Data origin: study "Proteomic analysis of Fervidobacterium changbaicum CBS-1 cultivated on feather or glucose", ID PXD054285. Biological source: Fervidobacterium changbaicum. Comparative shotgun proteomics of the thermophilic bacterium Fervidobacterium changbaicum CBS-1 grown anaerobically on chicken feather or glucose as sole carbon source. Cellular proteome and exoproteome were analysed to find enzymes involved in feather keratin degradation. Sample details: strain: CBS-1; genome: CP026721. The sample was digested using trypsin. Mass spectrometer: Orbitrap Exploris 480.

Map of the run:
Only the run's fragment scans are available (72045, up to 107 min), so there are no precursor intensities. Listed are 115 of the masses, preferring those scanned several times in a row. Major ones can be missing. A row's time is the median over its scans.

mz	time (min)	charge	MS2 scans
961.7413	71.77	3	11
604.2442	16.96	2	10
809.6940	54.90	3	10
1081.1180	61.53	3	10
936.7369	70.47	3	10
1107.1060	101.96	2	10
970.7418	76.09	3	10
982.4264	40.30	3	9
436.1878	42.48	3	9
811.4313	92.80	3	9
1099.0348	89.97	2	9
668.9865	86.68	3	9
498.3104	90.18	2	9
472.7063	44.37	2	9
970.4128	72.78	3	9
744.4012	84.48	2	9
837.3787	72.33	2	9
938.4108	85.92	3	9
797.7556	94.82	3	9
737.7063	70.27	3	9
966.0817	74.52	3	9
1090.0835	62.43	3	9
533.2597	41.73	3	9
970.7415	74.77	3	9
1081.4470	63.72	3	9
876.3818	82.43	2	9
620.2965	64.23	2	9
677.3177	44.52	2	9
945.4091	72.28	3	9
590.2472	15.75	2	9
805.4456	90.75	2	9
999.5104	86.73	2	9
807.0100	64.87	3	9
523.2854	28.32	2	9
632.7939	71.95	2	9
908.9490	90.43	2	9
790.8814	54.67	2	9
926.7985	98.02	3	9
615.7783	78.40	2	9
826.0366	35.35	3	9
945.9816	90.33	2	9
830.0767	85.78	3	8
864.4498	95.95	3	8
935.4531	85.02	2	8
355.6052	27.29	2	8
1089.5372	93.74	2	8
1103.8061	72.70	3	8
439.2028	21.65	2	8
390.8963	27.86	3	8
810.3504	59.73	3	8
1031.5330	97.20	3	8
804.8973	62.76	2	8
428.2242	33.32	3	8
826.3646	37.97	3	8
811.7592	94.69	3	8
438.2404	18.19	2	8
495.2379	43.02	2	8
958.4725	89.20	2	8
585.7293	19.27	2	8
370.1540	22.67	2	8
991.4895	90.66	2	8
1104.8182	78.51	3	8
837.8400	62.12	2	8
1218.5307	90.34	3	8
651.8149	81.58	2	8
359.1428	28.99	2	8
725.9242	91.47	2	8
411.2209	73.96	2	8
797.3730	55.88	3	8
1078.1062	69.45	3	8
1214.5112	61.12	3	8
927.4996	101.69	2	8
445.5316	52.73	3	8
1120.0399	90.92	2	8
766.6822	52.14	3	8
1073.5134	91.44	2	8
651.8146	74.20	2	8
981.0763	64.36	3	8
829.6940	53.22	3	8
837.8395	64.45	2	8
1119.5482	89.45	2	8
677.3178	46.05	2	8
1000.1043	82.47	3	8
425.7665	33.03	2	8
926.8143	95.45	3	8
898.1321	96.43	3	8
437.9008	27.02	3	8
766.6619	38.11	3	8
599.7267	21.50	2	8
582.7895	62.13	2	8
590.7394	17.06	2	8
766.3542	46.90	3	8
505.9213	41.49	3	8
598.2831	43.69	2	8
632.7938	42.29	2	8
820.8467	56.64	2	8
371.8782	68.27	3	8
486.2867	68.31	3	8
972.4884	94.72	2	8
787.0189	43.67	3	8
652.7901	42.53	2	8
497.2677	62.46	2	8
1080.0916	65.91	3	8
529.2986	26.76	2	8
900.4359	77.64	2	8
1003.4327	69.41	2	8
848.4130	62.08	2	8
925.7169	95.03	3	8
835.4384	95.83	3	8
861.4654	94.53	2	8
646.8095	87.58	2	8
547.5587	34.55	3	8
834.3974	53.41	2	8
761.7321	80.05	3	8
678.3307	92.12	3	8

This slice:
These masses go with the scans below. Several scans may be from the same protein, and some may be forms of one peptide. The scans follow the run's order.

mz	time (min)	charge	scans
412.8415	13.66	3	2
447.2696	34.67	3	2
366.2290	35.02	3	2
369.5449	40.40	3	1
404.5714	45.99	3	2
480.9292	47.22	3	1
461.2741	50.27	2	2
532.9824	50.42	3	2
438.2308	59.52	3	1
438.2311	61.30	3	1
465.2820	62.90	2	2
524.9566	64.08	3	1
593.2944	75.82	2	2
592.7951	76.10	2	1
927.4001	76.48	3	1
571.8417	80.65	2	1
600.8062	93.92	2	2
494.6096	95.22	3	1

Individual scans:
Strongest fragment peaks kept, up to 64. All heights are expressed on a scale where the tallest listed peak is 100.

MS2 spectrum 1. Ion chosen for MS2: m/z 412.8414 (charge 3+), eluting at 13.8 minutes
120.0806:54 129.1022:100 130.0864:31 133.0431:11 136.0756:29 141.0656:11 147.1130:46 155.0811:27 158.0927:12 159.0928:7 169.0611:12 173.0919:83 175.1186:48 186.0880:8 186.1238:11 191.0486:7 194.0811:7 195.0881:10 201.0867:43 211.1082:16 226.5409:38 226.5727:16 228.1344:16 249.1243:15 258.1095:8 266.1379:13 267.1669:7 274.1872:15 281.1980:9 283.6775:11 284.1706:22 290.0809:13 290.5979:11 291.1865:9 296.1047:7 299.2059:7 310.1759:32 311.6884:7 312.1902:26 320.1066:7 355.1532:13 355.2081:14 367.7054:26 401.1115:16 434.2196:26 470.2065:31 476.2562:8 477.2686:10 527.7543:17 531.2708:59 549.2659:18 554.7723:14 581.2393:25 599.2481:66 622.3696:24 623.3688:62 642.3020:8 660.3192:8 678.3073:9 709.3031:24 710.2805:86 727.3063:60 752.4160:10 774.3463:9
Assignment: unassigned

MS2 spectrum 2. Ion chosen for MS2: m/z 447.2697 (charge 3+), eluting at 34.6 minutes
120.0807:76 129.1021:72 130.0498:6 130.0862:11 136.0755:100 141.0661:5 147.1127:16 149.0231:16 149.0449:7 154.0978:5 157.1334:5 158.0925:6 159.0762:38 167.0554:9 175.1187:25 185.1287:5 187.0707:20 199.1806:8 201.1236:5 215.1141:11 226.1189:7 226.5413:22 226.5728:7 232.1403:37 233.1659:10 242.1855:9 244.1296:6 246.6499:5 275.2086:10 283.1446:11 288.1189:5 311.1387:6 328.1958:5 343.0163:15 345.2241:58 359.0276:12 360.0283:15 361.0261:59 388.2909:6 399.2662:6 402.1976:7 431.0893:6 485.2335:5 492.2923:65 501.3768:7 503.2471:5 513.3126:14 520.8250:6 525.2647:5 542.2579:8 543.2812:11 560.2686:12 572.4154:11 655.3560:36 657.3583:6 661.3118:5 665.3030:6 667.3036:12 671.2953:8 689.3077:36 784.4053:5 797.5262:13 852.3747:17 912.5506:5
Assignment: DAIKDPQALIKK
Posterior probability: 99%
Assigned peaks: 129.1021 [y(1)-H2O]; 130.0862 [y(1)-NH3]; 147.1127 [y(1)]; 159.0762 [a(2)]; 187.0707 [b(2)]; 275.2086 [y(2)]; 388.2909 [y(3)]; 399.2662 [y(7)++]; 501.3768 [y(4)]; 520.8250 [y(9)++]; 525.2647 [b(5)-H2O]; 543.2812 [b(5)]; 572.4154 [y(5)]; 797.5262 [y(7)]; 912.5506 [y(8)]

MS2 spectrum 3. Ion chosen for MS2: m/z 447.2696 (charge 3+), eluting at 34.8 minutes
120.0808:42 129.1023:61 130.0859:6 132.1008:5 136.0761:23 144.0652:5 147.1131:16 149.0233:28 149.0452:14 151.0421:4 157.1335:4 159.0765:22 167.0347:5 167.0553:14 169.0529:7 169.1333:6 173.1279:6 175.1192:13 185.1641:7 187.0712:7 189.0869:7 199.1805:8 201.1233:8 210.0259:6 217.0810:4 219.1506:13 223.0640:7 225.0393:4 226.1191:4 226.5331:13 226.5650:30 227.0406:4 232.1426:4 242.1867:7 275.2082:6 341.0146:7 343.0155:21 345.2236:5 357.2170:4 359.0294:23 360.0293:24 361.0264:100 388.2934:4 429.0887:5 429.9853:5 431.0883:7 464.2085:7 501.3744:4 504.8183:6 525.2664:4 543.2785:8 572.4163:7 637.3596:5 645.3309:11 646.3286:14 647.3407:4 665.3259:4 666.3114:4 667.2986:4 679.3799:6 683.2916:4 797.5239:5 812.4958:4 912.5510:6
Same precursor as scan 2 and at about the same time. The peaks in common include scan 2's b(5), y(1), y(2), y(3), y(4), y(5), y(7) and y(8).
Assignment: DAIKDPQALIKK
Posterior probability: 90%
Assigned peaks: 129.1023 [y(1)-H2O]; 130.0859 [y(1)-NH3]; 147.1131 [y(1)]; 159.0765 [a(2)]; 187.0712 [b(2)]; 275.2082 [y(2)]; 388.2934 [y(3)]; 501.3744 [y(4)]; 525.2664 [b(5)-H2O]; 543.2785 [b(5)]; 572.4163 [y(5)]; 797.5239 [y(7)]; 912.5510 [y(8)]

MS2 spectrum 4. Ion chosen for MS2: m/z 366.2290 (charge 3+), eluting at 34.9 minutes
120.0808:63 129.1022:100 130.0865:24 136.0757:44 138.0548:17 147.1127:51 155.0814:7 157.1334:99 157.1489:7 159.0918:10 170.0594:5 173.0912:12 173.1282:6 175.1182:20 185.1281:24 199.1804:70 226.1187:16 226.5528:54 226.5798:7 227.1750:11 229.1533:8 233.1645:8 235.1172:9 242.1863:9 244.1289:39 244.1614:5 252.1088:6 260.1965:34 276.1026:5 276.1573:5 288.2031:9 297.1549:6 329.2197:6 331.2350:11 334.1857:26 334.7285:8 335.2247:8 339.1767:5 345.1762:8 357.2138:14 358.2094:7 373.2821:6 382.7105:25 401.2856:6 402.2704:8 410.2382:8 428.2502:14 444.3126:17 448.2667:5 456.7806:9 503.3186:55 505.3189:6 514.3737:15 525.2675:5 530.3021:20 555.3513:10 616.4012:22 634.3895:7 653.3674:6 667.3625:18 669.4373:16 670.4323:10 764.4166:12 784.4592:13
Assignment: AIKDPQALIK
Posterior probability: 99%
Assigned peaks: 129.1022 [y(1)-H2O]; 130.0865 [y(1)-NH3]; 147.1127 [y(1)]; 157.1334 [a(2)]; 185.1281 [b(2)]; 242.1863 [y(2)-H2O]; 260.1965 [y(2)]; 297.1549 [int. PQA]; 335.2247 [y(6)++]; 357.2138 [int. IKD]; 373.2821 [y(3)]; 410.2382 [b(4)-H2O]; 428.2502 [b(4)]; 444.3126 [y(4)]; 448.2667 [y(8)-NH3++]; 456.7806 [y(8)++]; 555.3513 [y(5)-NH3]; 653.3674 [b(6)]; 669.4373 [y(6)]; 784.4592 [y(7)]

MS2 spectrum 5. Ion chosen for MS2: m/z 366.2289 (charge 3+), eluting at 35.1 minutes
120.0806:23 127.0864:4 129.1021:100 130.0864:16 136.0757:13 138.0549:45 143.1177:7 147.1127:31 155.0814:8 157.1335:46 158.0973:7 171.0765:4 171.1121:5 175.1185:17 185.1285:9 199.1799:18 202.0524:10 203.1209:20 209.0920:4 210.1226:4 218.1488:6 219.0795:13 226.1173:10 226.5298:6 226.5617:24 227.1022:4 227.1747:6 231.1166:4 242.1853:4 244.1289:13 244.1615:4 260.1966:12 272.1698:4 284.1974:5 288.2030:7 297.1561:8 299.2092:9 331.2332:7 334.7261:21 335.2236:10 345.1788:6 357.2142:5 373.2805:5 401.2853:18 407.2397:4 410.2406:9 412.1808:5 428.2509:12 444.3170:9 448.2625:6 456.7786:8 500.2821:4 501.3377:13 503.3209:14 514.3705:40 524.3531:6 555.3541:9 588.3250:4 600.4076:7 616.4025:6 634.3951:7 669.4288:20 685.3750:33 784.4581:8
Same precursor as scan 4 and at about the same time. Recurring here: scan 4's b(4), y(1), y(2), y(3), y(4), y(6), y(7) and y(8)++.
Assignment: AIKDPQALIK
Posterior probability: 99%
Assigned peaks: 129.1021 [y(1)-H2O]; 130.0864 [y(1)-NH3]; 147.1127 [y(1)]; 157.1335 [a(2)]; 185.1285 [b(2)]; 242.1853 [y(2)-H2O]; 260.1966 [y(2)]; 297.1561 [int. PQA]; 357.2142 [int. IKD]; 373.2805 [y(3)]; 410.2406 [b(4)-H2O]; 412.1808 [int. DPQA]; 428.2509 [b(4)]; 444.3170 [y(4)]; 448.2625 [y(8)-NH3++]; 456.7786 [y(8)++]; 555.3541 [y(5)-NH3]; 669.4288 [y(6)]; 784.4581 [y(7)]

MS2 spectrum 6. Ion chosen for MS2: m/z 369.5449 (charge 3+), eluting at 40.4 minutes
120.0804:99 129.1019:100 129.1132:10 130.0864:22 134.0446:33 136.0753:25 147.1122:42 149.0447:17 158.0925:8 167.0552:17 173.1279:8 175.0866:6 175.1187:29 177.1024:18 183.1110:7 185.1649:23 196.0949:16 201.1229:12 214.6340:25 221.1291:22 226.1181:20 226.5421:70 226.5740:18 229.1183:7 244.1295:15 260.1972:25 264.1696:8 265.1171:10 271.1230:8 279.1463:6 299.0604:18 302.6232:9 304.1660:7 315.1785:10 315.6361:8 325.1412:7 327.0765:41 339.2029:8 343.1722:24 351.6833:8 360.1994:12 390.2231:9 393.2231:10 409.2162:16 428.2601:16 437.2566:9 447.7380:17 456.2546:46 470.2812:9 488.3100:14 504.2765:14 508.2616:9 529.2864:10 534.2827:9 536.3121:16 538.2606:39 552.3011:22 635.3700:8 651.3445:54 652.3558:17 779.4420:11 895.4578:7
Assignment: VIDKLESFR
Posterior probability: 99%
Assigned peaks: 120.0804 [imm F]; 129.1132 [imm R]; 158.0925 [y(1)-NH3]; 175.1187 [y(1)]; 185.1649 [a(2)]; 390.2231 [y(6)++]; 393.2231 [b(7)++]; 409.2162 [y(3)]; 447.7380 [y(7)++]; 504.2765 [y(8)++]; 538.2606 [y(4)]; 651.3445 [y(5)]; 779.4420 [y(6)]

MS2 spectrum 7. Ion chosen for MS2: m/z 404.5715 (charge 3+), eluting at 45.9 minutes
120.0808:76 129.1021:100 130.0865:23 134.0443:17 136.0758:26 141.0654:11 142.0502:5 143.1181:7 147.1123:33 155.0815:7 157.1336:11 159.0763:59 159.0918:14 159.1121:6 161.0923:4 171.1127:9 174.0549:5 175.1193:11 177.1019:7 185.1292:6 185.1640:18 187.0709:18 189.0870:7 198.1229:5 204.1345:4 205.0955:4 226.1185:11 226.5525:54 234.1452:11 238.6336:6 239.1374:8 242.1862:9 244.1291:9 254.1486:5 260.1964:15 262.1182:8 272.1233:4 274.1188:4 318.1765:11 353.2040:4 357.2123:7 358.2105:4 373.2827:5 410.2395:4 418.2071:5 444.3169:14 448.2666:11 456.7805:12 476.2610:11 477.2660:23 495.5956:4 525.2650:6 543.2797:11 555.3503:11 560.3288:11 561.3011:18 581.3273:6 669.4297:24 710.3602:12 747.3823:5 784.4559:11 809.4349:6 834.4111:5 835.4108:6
Relative to scan 4, this peptide measures about 115.03 Da heavier. Shared peaks include scan 4's y(1), y(2), y(3), y(4), y(6), y(7) and y(8)++. Shifted by that mass: that scan's b(4) to 543.2797 (b(5) here).
Assignment: DAIKDPQALIK
Posterior probability: 99%
Assigned peaks: 129.1021 [y(1)-H2O]; 130.0865 [y(1)-NH3]; 147.1123 [y(1)]; 159.0763 [a(2)]; 187.0709 [b(2)]; 242.1862 [y(2)-H2O]; 260.1964 [y(2)]; 357.2123 [int. IKD]; 373.2827 [y(3)]; 410.2395 [b(4)-H2O]; 444.3169 [y(4)]; 448.2666 [y(8)-NH3++]; 456.7805 [y(8)++]; 525.2650 [b(5)-H2O]; 543.2797 [b(5)]; 555.3503 [y(5)-NH3]; 669.4297 [y(6)]; 784.4559 [y(7)]
Likely interfering peptide: LGGFSWDKNGK, charge 3, m/z 403.54; its peaks: 171.1127 [b(2)]; 204.1345 [y(2)]; 318.1765 [y(3)]; 561.3011 [y(5)]; 747.3823 [y(6)]; 834.4111 [y(7)]

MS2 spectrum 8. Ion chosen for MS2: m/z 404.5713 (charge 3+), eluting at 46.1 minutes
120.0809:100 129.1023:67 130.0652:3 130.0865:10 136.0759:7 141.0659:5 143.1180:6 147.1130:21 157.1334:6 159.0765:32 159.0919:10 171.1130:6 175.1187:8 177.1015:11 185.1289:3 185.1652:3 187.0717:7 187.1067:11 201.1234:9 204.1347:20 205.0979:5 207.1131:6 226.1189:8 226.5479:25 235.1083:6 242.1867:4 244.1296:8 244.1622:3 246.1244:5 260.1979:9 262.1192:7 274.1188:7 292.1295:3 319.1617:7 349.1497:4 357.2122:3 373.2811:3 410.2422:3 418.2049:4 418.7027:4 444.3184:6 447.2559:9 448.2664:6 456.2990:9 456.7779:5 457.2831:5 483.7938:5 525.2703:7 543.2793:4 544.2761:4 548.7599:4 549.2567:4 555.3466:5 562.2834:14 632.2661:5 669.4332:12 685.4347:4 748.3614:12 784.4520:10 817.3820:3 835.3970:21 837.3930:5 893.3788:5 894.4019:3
Same precursor as scan 7 and at about the same time. Recurring here: that scan's b(5), y(1), y(2), y(3), y(4), y(6), y(7) and y(8)++.
Assignment: DAIKDPQALIK
Posterior probability: 99%
Assigned peaks: 129.1023 [y(1)-H2O]; 130.0865 [y(1)-NH3]; 147.1130 [y(1)]; 159.0765 [a(2)]; 187.0717 [b(2)]; 242.1867 [y(2)-H2O]; 260.1979 [y(2)]; 357.2122 [int. IKD]; 373.2811 [y(3)]; 410.2422 [b(4)-H2O]; 444.3184 [y(4)]; 448.2664 [y(8)-NH3++]; 456.7779 [y(8)++]; 525.2703 [b(5)-H2O]; 543.2793 [b(5)]; 555.3466 [y(5)-NH3]; 669.4332 [y(6)]; 784.4520 [y(7)]

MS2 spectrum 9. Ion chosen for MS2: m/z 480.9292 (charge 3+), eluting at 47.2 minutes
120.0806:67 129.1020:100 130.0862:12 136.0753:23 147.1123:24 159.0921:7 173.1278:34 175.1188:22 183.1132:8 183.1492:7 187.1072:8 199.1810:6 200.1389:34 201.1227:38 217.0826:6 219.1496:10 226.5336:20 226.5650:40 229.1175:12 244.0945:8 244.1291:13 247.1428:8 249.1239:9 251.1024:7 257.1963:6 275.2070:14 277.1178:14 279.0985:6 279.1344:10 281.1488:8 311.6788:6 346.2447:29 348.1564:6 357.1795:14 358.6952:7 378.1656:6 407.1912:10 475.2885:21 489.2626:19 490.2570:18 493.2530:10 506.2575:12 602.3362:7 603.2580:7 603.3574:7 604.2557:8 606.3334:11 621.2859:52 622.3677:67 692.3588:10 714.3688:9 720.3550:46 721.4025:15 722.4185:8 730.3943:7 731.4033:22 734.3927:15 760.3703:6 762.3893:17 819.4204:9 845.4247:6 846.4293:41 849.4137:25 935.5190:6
Assignment: KDYVDVVFEAKK
Posterior probability: 99%
Assigned peaks: 120.0806 [imm F]; 129.1020 [y(1)-H2O]; 130.0862 [y(1)-NH3]; 136.0753 [imm Y]; 147.1123 [y(1)]; 244.1291 [b(2)]; 257.1963 [y(2)-H2O]; 275.2070 [y(2)]; 311.6788 [y(5)++]; 346.2447 [y(3)]; 348.1564 [int. FEA]; 378.1656 [int. DYV]; 407.1912 [b(3)]; 475.2885 [y(4)]; 506.2575 [b(4)]; 604.2557 [b(5)-NH3]; 621.2859 [b(5)]; 692.3588 [a(6)]; 720.3550 [b(6)]; 819.4204 [b(7)]; 935.5190 [y(8)]

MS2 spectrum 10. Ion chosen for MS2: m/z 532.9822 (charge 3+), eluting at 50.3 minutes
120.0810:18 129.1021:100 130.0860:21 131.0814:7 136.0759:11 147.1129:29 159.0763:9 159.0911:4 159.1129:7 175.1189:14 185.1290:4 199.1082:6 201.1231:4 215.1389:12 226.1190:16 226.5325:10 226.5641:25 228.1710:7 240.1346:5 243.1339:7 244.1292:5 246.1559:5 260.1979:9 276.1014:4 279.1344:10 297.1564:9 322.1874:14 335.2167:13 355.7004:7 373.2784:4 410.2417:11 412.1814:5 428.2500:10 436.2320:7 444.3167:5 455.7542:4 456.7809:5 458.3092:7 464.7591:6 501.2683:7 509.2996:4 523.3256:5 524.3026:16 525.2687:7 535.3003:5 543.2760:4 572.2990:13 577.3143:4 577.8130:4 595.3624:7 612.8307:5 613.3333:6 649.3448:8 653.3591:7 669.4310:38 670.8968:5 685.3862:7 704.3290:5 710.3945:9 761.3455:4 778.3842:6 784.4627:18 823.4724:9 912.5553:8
Relative to scan 7, this peptide measures about 385.23 Da heavier. Shared peaks include that scan's y(1), y(2), y(3), y(4), y(6), y(7) and y(8)++. Moved by the same mass: scan 7's b(2) to 572.2990 (b(6) here).
Assignment: ASVKDAIKDPQALIK
Posterior probability: 99%
Assigned peaks: 129.1021 [y(1)-H2O]; 130.0860 [y(1)-NH3]; 131.0814 [a(2)]; 147.1129 [y(1)]; 159.0763 [b(2)]; 240.1346 [b(3)-H2O]; 260.1979 [y(2)]; 297.1564 [int. PQA]; 335.2167 [y(6)++]; 373.2784 [y(3)]; 410.2417 [int. PQAL]; 412.1814 [int. DPQA]; 428.2500 [int. KDAI]; 444.3167 [y(4)]; 455.7542 [b(9)-H2O++]; 456.7809 [y(8)++]; 464.7591 [b(9)++]; 501.2683 [b(5)]; 509.2996 [y(14)+++]; 523.3256 [int. PQALI]; 572.2990 [b(6)]; 577.3143 [b(11)++]; 577.8130 [b(11)++ M+1]; 612.8307 [b(12)++]; 613.3333 [b(12)++ M+1]; 669.4310 [y(6)]; 685.3862 [b(7)]; 784.4627 [y(7)]; 912.5553 [y(8)]

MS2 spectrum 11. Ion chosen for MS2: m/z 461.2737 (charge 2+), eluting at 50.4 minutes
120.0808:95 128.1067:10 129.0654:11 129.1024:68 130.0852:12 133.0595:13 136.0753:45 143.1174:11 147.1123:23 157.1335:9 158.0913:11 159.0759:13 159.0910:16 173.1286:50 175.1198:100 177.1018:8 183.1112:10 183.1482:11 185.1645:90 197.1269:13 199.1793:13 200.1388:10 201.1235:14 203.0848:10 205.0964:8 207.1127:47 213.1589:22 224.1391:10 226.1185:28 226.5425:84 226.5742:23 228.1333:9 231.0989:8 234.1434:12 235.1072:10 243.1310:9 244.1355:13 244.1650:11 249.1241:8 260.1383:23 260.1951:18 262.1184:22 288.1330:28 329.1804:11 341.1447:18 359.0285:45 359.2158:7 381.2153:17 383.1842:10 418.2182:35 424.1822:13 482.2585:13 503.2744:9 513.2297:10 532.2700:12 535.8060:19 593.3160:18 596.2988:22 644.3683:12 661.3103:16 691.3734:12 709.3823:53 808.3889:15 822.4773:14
Assignment: VIKAEFSK
Posterior probability: 65%
Assigned peaks: 120.0808 [imm F]; 129.1024 [y(1)-H2O]; 130.0852 [y(1)-NH3]; 147.1123 [y(1)]; 185.1645 [a(2)]; 213.1589 [b(2)]; 234.1434 [y(2)]; 329.1804 [int. KAE]; 381.2153 [y(3)]; 691.3734 [y(6)-H2O]; 709.3823 [y(6)]; 822.4773 [y(7)]

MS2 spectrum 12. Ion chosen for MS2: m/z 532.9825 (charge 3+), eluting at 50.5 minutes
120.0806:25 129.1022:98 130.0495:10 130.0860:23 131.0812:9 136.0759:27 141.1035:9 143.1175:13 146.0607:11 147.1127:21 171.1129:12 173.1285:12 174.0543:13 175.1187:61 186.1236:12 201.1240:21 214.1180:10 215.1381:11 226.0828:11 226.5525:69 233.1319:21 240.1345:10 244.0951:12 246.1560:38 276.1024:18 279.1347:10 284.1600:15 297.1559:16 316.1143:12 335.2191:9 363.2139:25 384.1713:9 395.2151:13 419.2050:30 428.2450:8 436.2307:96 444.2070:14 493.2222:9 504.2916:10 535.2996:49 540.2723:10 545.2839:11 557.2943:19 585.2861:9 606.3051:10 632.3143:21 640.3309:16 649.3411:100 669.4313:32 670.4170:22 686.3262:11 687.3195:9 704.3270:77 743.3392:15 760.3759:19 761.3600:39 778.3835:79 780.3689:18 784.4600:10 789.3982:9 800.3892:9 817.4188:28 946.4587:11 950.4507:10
Same precursor as scan 10 and at about the same time. Shared peaks include scan 10's y(1), y(6), y(6)++ and y(7).
Assignment: ASVKDAIKDPQALIK
Posterior probability: 60%
Assigned peaks: 129.1022 [y(1)-H2O]; 130.0860 [y(1)-NH3]; 131.0812 [a(2)]; 147.1127 [y(1)]; 240.1345 [b(3)-H2O]; 335.2191 [y(6)++]; 669.4313 [y(6)]; 784.4600 [y(7)]

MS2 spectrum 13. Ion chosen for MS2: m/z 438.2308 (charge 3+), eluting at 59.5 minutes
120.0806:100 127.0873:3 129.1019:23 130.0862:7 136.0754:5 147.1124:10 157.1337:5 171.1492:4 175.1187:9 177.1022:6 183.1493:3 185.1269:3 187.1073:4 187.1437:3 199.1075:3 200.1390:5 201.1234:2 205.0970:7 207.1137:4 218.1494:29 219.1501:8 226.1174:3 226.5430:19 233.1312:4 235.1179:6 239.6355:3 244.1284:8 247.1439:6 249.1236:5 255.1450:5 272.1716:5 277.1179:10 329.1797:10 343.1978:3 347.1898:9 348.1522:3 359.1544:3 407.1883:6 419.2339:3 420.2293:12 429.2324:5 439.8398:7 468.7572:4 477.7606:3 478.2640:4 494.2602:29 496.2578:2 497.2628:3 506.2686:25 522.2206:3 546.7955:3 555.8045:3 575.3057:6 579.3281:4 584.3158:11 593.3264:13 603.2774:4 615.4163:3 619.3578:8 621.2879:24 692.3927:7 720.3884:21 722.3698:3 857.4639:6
Against scan 9, this peptide measures about 128.10 Da lighter. Shared peaks include scan 9's b(2), b(3), b(5) and y(1). Moved by the same mass: that scan's y(3) to 218.1494 (y(2) here), y(4) to 347.1898 (y(3) here).
Assignment: KDYVDVVFEAK
Posterior probability: 99%
Assigned peaks: 120.0806 [imm F]; 129.1019 [y(1)-H2O]; 130.0862 [y(1)-NH3]; 136.0754 [imm Y]; 147.1124 [y(1)]; 200.1390 [y(2)-H2O]; 201.1234 [y(2)-NH3]; 218.1494 [y(2)]; 219.1501 [int. VF-CO]; 226.1174 [b(2)-H2O]; 244.1284 [b(2)]; 247.1439 [int. VF]; 249.1236 [int. FE-CO]; 277.1179 [int. FE]; 329.1797 [y(3)-H2O]; 347.1898 [y(3)]; 348.1522 [int. FEA]; 407.1883 [b(3)]; 494.2602 [y(4)]; 593.3264 [y(5)]; 603.2774 [b(5)-H2O]; 621.2879 [b(5)]; 692.3927 [y(6)]

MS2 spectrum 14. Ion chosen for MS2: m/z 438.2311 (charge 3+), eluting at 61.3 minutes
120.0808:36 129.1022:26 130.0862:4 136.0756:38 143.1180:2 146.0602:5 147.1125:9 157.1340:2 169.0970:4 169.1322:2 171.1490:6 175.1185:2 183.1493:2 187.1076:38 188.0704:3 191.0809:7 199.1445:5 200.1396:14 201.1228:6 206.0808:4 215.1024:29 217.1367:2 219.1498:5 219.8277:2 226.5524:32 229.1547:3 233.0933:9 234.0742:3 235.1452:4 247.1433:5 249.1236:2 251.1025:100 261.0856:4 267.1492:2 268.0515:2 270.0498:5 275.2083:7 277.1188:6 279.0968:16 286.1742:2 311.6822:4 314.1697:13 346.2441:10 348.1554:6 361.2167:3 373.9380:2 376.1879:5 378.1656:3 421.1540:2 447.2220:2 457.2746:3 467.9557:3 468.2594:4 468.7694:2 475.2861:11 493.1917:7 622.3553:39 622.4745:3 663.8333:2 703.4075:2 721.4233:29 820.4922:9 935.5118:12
Against scan 9, this peptide measures about 128.09 Da lighter. The peaks in common include scan 9's y(1), y(2), y(3), y(4), y(5)++ and y(8). Shifted by that mass: scan 9's b(3) to 279.0968 (b(2) here), b(4) to 378.1656 (b(3) here), b(5) to 493.1917 (b(4) here).
Assignment: DYVDVVFEAKK
Posterior probability: 99%
Assigned peaks: 120.0808 [imm F]; 129.1022 [y(1)-H2O]; 130.0862 [y(1)-NH3]; 136.0756 [imm Y]; 147.1125 [y(1)]; 171.1490 [int. VV-CO]; 187.1076 [int. VD-CO]; 199.1445 [int. VV]; 200.1396 [int. AK]; 215.1024 [int. VD]; 219.1498 [int. VF-CO]; 247.1433 [int. VF]; 249.1236 [int. FE-CO]; 251.1025 [a(2)]; 261.0856 [b(2)-H2O]; 275.2083 [y(2)]; 277.1188 [int. FE]; 279.0968 [b(2)]; 311.6822 [y(5)++]; 314.1697 [int. VDV]; 346.2441 [y(3)]; 348.1554 [int. FEA]; 361.2167 [y(6)++]; 376.1879 [int. VFE]; 378.1656 [b(3)]; 447.2220 [int. VFEA]; 457.2746 [y(4)-H2O]; 468.2594 [y(8)++]; 475.2861 [y(4)]; 493.1917 [b(4)]; 622.3553 [y(5)]; 703.4075 [y(6)-H2O]; 721.4233 [y(6)]; 820.4922 [y(7)]; 935.5118 [y(8)]

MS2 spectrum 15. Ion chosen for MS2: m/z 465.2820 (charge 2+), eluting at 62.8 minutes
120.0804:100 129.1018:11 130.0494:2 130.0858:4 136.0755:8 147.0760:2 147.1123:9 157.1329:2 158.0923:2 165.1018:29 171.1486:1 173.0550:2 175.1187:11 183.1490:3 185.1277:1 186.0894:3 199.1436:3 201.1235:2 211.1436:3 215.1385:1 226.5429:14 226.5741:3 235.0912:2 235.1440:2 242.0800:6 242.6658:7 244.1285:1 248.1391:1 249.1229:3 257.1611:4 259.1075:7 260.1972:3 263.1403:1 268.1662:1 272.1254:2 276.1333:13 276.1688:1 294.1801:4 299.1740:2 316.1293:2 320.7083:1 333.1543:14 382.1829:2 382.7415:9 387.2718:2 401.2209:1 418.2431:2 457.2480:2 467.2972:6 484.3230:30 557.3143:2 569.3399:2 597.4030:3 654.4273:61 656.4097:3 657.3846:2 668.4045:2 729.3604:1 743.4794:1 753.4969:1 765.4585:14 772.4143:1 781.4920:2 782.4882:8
Assignment: FQGLPIVR
Posterior probability: 99%
Assigned peaks: 120.0804 [imm F]; 158.0923 [y(1)-NH3]; 175.1187 [y(1)]; 183.1490 [int. LP-CO]; 211.1436 [int. LP]; 242.6658 [y(4)++]; 248.1391 [a(2)]; 257.1611 [y(2)-NH3]; 259.1075 [b(2)-NH3]; 268.1662 [int. GLP]; 276.1333 [b(2)]; 316.1293 [b(3)-NH3]; 333.1543 [b(3)]; 387.2718 [y(3)]; 467.2972 [y(4)-NH3]; 484.3230 [y(4)]; 597.4030 [y(5)]; 654.4273 [y(6)]; 765.4585 [y(7)-NH3]; 782.4882 [y(7)]

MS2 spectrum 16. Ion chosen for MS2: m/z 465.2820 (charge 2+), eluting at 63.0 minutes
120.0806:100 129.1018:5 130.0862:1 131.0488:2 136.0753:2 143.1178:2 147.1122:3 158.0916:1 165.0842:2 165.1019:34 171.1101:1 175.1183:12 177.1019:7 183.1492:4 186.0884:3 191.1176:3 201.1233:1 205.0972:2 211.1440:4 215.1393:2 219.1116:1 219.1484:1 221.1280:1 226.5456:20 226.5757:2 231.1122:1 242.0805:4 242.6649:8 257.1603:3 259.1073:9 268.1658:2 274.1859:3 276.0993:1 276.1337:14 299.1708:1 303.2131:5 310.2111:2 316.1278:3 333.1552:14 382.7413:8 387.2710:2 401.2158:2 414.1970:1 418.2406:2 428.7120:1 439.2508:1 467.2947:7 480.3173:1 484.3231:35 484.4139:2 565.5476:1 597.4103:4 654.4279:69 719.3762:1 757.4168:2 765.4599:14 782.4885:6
Same precursor as scan 15 and at about the same time. Recurring here: scan 15's b(3), y(1), y(3), y(4), y(4)++, y(5), y(6) and y(7).
Assignment: FQGLPIVR
Posterior probability: 99%
Assigned peaks: 120.0806 [imm F]; 158.0916 [y(1)-NH3]; 175.1183 [y(1)]; 183.1492 [int. LP-CO]; 186.0884 [int. QG]; 211.1440 [int. LP]; 242.6649 [y(4)++]; 257.1603 [y(2)-NH3]; 259.1073 [b(2)-NH3]; 268.1658 [int. GLP]; 274.1859 [y(2)]; 276.1337 [b(2)]; 299.1708 [int. QGL]; 310.2111 [int. PIV]; 316.1278 [b(3)-NH3]; 333.1552 [b(3)]; 387.2710 [y(3)]; 467.2947 [y(4)-NH3]; 484.3231 [y(4)]; 597.4103 [y(5)]; 654.4279 [y(6)]; 765.4599 [y(7)-NH3]; 782.4885 [y(7)]

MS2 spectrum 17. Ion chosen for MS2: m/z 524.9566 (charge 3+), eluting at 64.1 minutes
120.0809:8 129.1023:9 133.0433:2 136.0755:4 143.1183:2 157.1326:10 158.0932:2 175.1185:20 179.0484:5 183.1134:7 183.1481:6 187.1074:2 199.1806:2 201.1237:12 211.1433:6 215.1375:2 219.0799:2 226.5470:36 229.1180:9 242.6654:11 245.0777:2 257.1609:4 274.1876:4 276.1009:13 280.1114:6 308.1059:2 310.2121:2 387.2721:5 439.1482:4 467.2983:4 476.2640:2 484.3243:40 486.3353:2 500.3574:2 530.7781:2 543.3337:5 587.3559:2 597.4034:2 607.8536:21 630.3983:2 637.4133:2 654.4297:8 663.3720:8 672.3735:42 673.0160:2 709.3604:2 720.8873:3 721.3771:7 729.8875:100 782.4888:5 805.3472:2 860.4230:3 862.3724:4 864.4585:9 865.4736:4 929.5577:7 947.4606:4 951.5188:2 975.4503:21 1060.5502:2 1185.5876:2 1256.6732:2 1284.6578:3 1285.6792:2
Assignment: IDEERFQGLPIVR with an M+1 precursor
Posterior probability: 99%
Assigned peaks: 120.0809 [imm F]; 158.0932 [y(1)-NH3]; 175.1185 [y(1)]; 183.1481 [int. LP-CO]; 201.1237 [a(2)]; 211.1433 [int. LP]; 229.1180 [b(2)]; 242.6654 [y(4)++]; 245.0777 [int. DE]; 257.1609 [y(2)-NH3]; 274.1876 [y(2)]; 310.2121 [int. PIV]; 387.2721 [y(3)]; 467.2983 [y(4)-NH3]; 484.3243 [y(4)]; 543.3337 [y(9)++]; 597.4034 [y(5)]; 607.8536 [y(10)++]; 654.4297 [y(6)]; 663.3720 [y(11)-H2O++]; 672.3735 [y(11)++]; 720.8873 [y(12)-H2O++]; 721.3771 [y(12)-NH3++]; 729.8875 [y(12)++]; 782.4888 [y(7)]; 929.5577 [y(8)]; 947.4606 [a(8)]; 975.4503 [b(8)]; 1185.5876 [b(10)]

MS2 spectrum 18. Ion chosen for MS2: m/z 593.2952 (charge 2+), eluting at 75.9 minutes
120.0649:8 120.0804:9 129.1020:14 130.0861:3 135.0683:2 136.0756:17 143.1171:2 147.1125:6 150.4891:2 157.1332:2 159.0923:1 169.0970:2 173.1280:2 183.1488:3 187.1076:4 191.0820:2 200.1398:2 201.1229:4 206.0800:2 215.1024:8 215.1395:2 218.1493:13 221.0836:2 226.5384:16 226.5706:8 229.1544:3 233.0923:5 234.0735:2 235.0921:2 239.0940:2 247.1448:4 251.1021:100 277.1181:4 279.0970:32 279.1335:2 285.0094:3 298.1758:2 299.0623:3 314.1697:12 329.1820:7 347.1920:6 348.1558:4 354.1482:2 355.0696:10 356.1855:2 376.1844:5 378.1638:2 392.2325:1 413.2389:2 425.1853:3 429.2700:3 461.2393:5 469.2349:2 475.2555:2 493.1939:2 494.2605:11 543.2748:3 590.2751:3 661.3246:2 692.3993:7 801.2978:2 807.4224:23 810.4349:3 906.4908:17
Assignment: DYVDVVFEAK with an M+1 precursor
Posterior probability: 99%
Assigned peaks: 120.0804 [imm F]; 129.1020 [y(1)-H2O]; 130.0861 [y(1)-NH3]; 136.0756 [imm Y]; 147.1125 [y(1)]; 187.1076 [int. VD-CO]; 200.1398 [y(2)-H2O]; 201.1229 [y(2)-NH3]; 215.1024 [int. VD]; 218.1493 [y(2)]; 247.1448 [int. VF]; 251.1021 [a(2)]; 277.1181 [int. FE]; 279.0970 [b(2)]; 314.1697 [int. VDV]; 329.1820 [y(3)-H2O]; 347.1920 [y(3)]; 348.1558 [int. FEA]; 376.1844 [int. VFE]; 378.1638 [b(3)]; 413.2389 [int. VDVV]; 461.2393 [int. DVVF]; 475.2555 [int. VVFE]; 493.1939 [b(4)]; 494.2605 [y(4)]; 692.3993 [y(6)]; 807.4224 [y(7)]; 906.4908 [y(8)]

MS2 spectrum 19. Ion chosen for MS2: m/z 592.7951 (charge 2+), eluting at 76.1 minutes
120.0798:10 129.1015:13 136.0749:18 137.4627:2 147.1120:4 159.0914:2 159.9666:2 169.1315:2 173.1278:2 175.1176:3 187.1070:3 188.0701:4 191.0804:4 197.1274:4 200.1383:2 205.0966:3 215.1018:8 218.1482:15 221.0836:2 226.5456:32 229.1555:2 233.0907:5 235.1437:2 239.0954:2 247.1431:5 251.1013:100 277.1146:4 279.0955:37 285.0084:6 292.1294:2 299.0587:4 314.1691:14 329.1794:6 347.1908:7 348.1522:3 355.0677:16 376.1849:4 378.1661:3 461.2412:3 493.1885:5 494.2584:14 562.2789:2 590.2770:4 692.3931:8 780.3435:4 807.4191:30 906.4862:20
Compared with scan 13, this peptide measures about 128.09 Da lighter. Shared peaks include that scan's y(1), y(2), y(3), y(4) and y(6). Shifted by that mass: that scan's b(3) to 279.0955 (b(2) here), b(5) to 493.1885 (b(4) here).
Assignment: DYVDVVFEAK
Posterior probability: 99%
Assigned peaks: 120.0798 [imm F]; 129.1015 [y(1)-H2O]; 136.0749 [imm Y]; 147.1120 [y(1)]; 187.1070 [int. VD-CO]; 200.1383 [y(2)-H2O]; 215.1018 [int. VD]; 218.1482 [y(2)]; 247.1431 [int. VF]; 251.1013 [a(2)]; 277.1146 [int. FE]; 279.0955 [b(2)]; 314.1691 [int. VDV]; 329.1794 [y(3)-H2O]; 347.1908 [y(3)]; 348.1522 [int. FEA]; 376.1849 [int. VFE]; 378.1661 [b(3)]; 493.1885 [b(4)]; 494.2584 [y(4)]; 692.3931 [y(6)]; 807.4191 [y(7)]; 906.4862 [y(8)]

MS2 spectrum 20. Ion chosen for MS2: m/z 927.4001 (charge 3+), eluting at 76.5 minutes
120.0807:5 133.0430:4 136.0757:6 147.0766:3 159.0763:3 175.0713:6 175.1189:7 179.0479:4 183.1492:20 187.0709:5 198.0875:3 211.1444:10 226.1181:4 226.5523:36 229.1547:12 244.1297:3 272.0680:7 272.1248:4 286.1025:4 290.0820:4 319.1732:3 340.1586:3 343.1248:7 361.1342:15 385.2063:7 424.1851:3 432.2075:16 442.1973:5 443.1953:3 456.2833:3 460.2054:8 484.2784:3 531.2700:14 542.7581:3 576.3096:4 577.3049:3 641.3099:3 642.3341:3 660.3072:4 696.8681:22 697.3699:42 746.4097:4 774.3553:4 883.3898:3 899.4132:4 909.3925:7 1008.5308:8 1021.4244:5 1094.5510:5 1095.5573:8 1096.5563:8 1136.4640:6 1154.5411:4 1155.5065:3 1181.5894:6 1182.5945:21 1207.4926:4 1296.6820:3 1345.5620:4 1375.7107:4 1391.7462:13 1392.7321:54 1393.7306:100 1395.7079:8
Assignment: no reliable match

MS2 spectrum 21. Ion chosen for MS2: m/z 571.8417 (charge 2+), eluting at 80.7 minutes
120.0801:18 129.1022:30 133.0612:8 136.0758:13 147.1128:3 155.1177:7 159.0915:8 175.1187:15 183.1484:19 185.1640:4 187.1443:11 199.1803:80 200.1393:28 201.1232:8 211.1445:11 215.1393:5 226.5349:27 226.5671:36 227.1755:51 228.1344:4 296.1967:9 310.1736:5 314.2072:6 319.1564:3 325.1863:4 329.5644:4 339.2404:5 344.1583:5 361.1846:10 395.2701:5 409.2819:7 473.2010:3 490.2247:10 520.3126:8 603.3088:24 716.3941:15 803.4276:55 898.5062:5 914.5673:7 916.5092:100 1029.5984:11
Assignment: IILSLLEGER
Posterior probability: 99%
Assigned peaks: 175.1187 [y(1)]; 199.1803 [a(2)]; 201.1232 [int. LS]; 227.1755 [b(2)]; 296.1967 [int. ILS-H2O]; 314.2072 [int. ILS]; 344.1583 [y(3)-NH3]; 361.1846 [y(3)]; 409.2819 [b(4)-H2O]; 473.2010 [y(4)-NH3]; 490.2247 [y(4)]; 603.3088 [y(5)]; 716.3941 [y(6)]; 803.4276 [y(7)]; 898.5062 [y(8)-H2O]; 916.5092 [y(8)]; 1029.5984 [y(9)]

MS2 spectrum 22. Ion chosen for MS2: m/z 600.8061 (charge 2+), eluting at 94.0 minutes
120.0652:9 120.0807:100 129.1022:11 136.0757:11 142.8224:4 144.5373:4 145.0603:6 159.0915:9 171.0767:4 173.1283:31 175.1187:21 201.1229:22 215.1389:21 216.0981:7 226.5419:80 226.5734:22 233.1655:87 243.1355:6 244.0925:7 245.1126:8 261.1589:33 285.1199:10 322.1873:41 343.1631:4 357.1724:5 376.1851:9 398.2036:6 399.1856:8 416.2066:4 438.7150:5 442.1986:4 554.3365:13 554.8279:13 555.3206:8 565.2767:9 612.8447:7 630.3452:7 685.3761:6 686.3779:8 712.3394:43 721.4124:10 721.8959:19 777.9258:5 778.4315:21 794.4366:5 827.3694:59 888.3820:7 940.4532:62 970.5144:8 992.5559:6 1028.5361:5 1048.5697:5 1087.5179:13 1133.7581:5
Assignment: IFIDFQDFR
Posterior probability: 99%
Assigned peaks: 120.0807 [imm F]; 175.1187 [y(1)]; 216.0981 [int. QD-CO]; 233.1655 [a(2)]; 244.0925 [int. QD]; 261.1589 [b(2)]; 322.1873 [y(2)]; 376.1851 [int. FID]; 565.2767 [y(4)]; 712.3394 [y(5)]; 827.3694 [y(6)]; 940.4532 [y(7)]; 1087.5179 [y(8)]

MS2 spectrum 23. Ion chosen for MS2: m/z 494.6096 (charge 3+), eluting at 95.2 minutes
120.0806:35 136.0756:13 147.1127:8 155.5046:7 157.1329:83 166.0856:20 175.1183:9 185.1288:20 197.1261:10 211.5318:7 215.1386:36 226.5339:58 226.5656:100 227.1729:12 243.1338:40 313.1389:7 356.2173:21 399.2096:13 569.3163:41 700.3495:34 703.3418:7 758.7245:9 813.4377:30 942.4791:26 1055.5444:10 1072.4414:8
Assignment: ALELLELMGISHR
Posterior probability: 99%
Assigned peaks: 157.1329 [a(2)]; 175.1183 [y(1)]; 185.1288 [b(2)]; 356.2173 [int. LEL]; 399.2096 [y(3)]; 569.3163 [y(5)]; 700.3495 [y(6)]; 813.4377 [y(7)]; 942.4791 [y(8)]

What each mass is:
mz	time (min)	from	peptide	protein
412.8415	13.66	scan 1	unknown	-
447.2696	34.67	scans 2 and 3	DAIKDPQALIKK	PTS fructose transporter subunit IIBC (A0ABX5QRU9)
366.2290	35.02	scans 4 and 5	AIKDPQALIK	PTS fructose transporter subunit IIBC (A0ABX5QRU9)
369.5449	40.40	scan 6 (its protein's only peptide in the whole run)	VIDKLESFR	OsmC family peroxiredoxin (A0ABX5QR07) (rests on one peptide)
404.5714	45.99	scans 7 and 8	DAIKDPQALIK	PTS fructose transporter subunit IIBC (A0ABX5QRU9)
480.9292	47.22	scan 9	KDYVDVVFEAKK	PTS fructose transporter subunit IIBC (A0ABX5QRU9)
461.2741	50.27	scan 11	VIKAEFSK (uncertain)	-
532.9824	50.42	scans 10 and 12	ASVKDAIKDPQALIK	PTS fructose transporter subunit IIBC (A0ABX5QRU9)
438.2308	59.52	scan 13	KDYVDVVFEAK	PTS fructose transporter subunit IIBC (A0ABX5QRU9)
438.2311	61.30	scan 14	DYVDVVFEAKK	PTS fructose transporter subunit IIBC (A0ABX5QRU9)
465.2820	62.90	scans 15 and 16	FQGLPIVR	PTS fructose transporter subunit IIBC (A0ABX5QRU9)
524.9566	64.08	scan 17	IDEERFQGLPIVR with an M+1 precursor	PTS fructose transporter subunit IIBC (A0ABX5QRU9)
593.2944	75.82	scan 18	DYVDVVFEAK with an M+1 precursor	PTS fructose transporter subunit IIBC (A0ABX5QRU9)
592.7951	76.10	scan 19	DYVDVVFEAK	PTS fructose transporter subunit IIBC (A0ABX5QRU9)
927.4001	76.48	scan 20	unknown	-
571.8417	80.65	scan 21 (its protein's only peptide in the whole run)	IILSLLEGER	ArsR family transcriptional regulator (A0ABX5QPG6) (rests on one peptide)
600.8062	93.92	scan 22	IFIDFQDFR	-
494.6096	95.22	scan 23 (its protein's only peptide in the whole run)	ALELLELMGISHR	ABC transporter ATP-binding protein (A0ABX5QUP7) (rests on one peptide)

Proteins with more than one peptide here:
- Scans 2, 3, 4, 5, 7, 8, 9, 10, 13, 14, 15, 16, 17, 18 and 19: 10 peptides of PTS fructose transporter subunit IIBC (CBS1_05285, A0ABX5QRU9). These scans cover residues 67-95 and 102-113 of its 452 residues. Scan 12 may belong here too.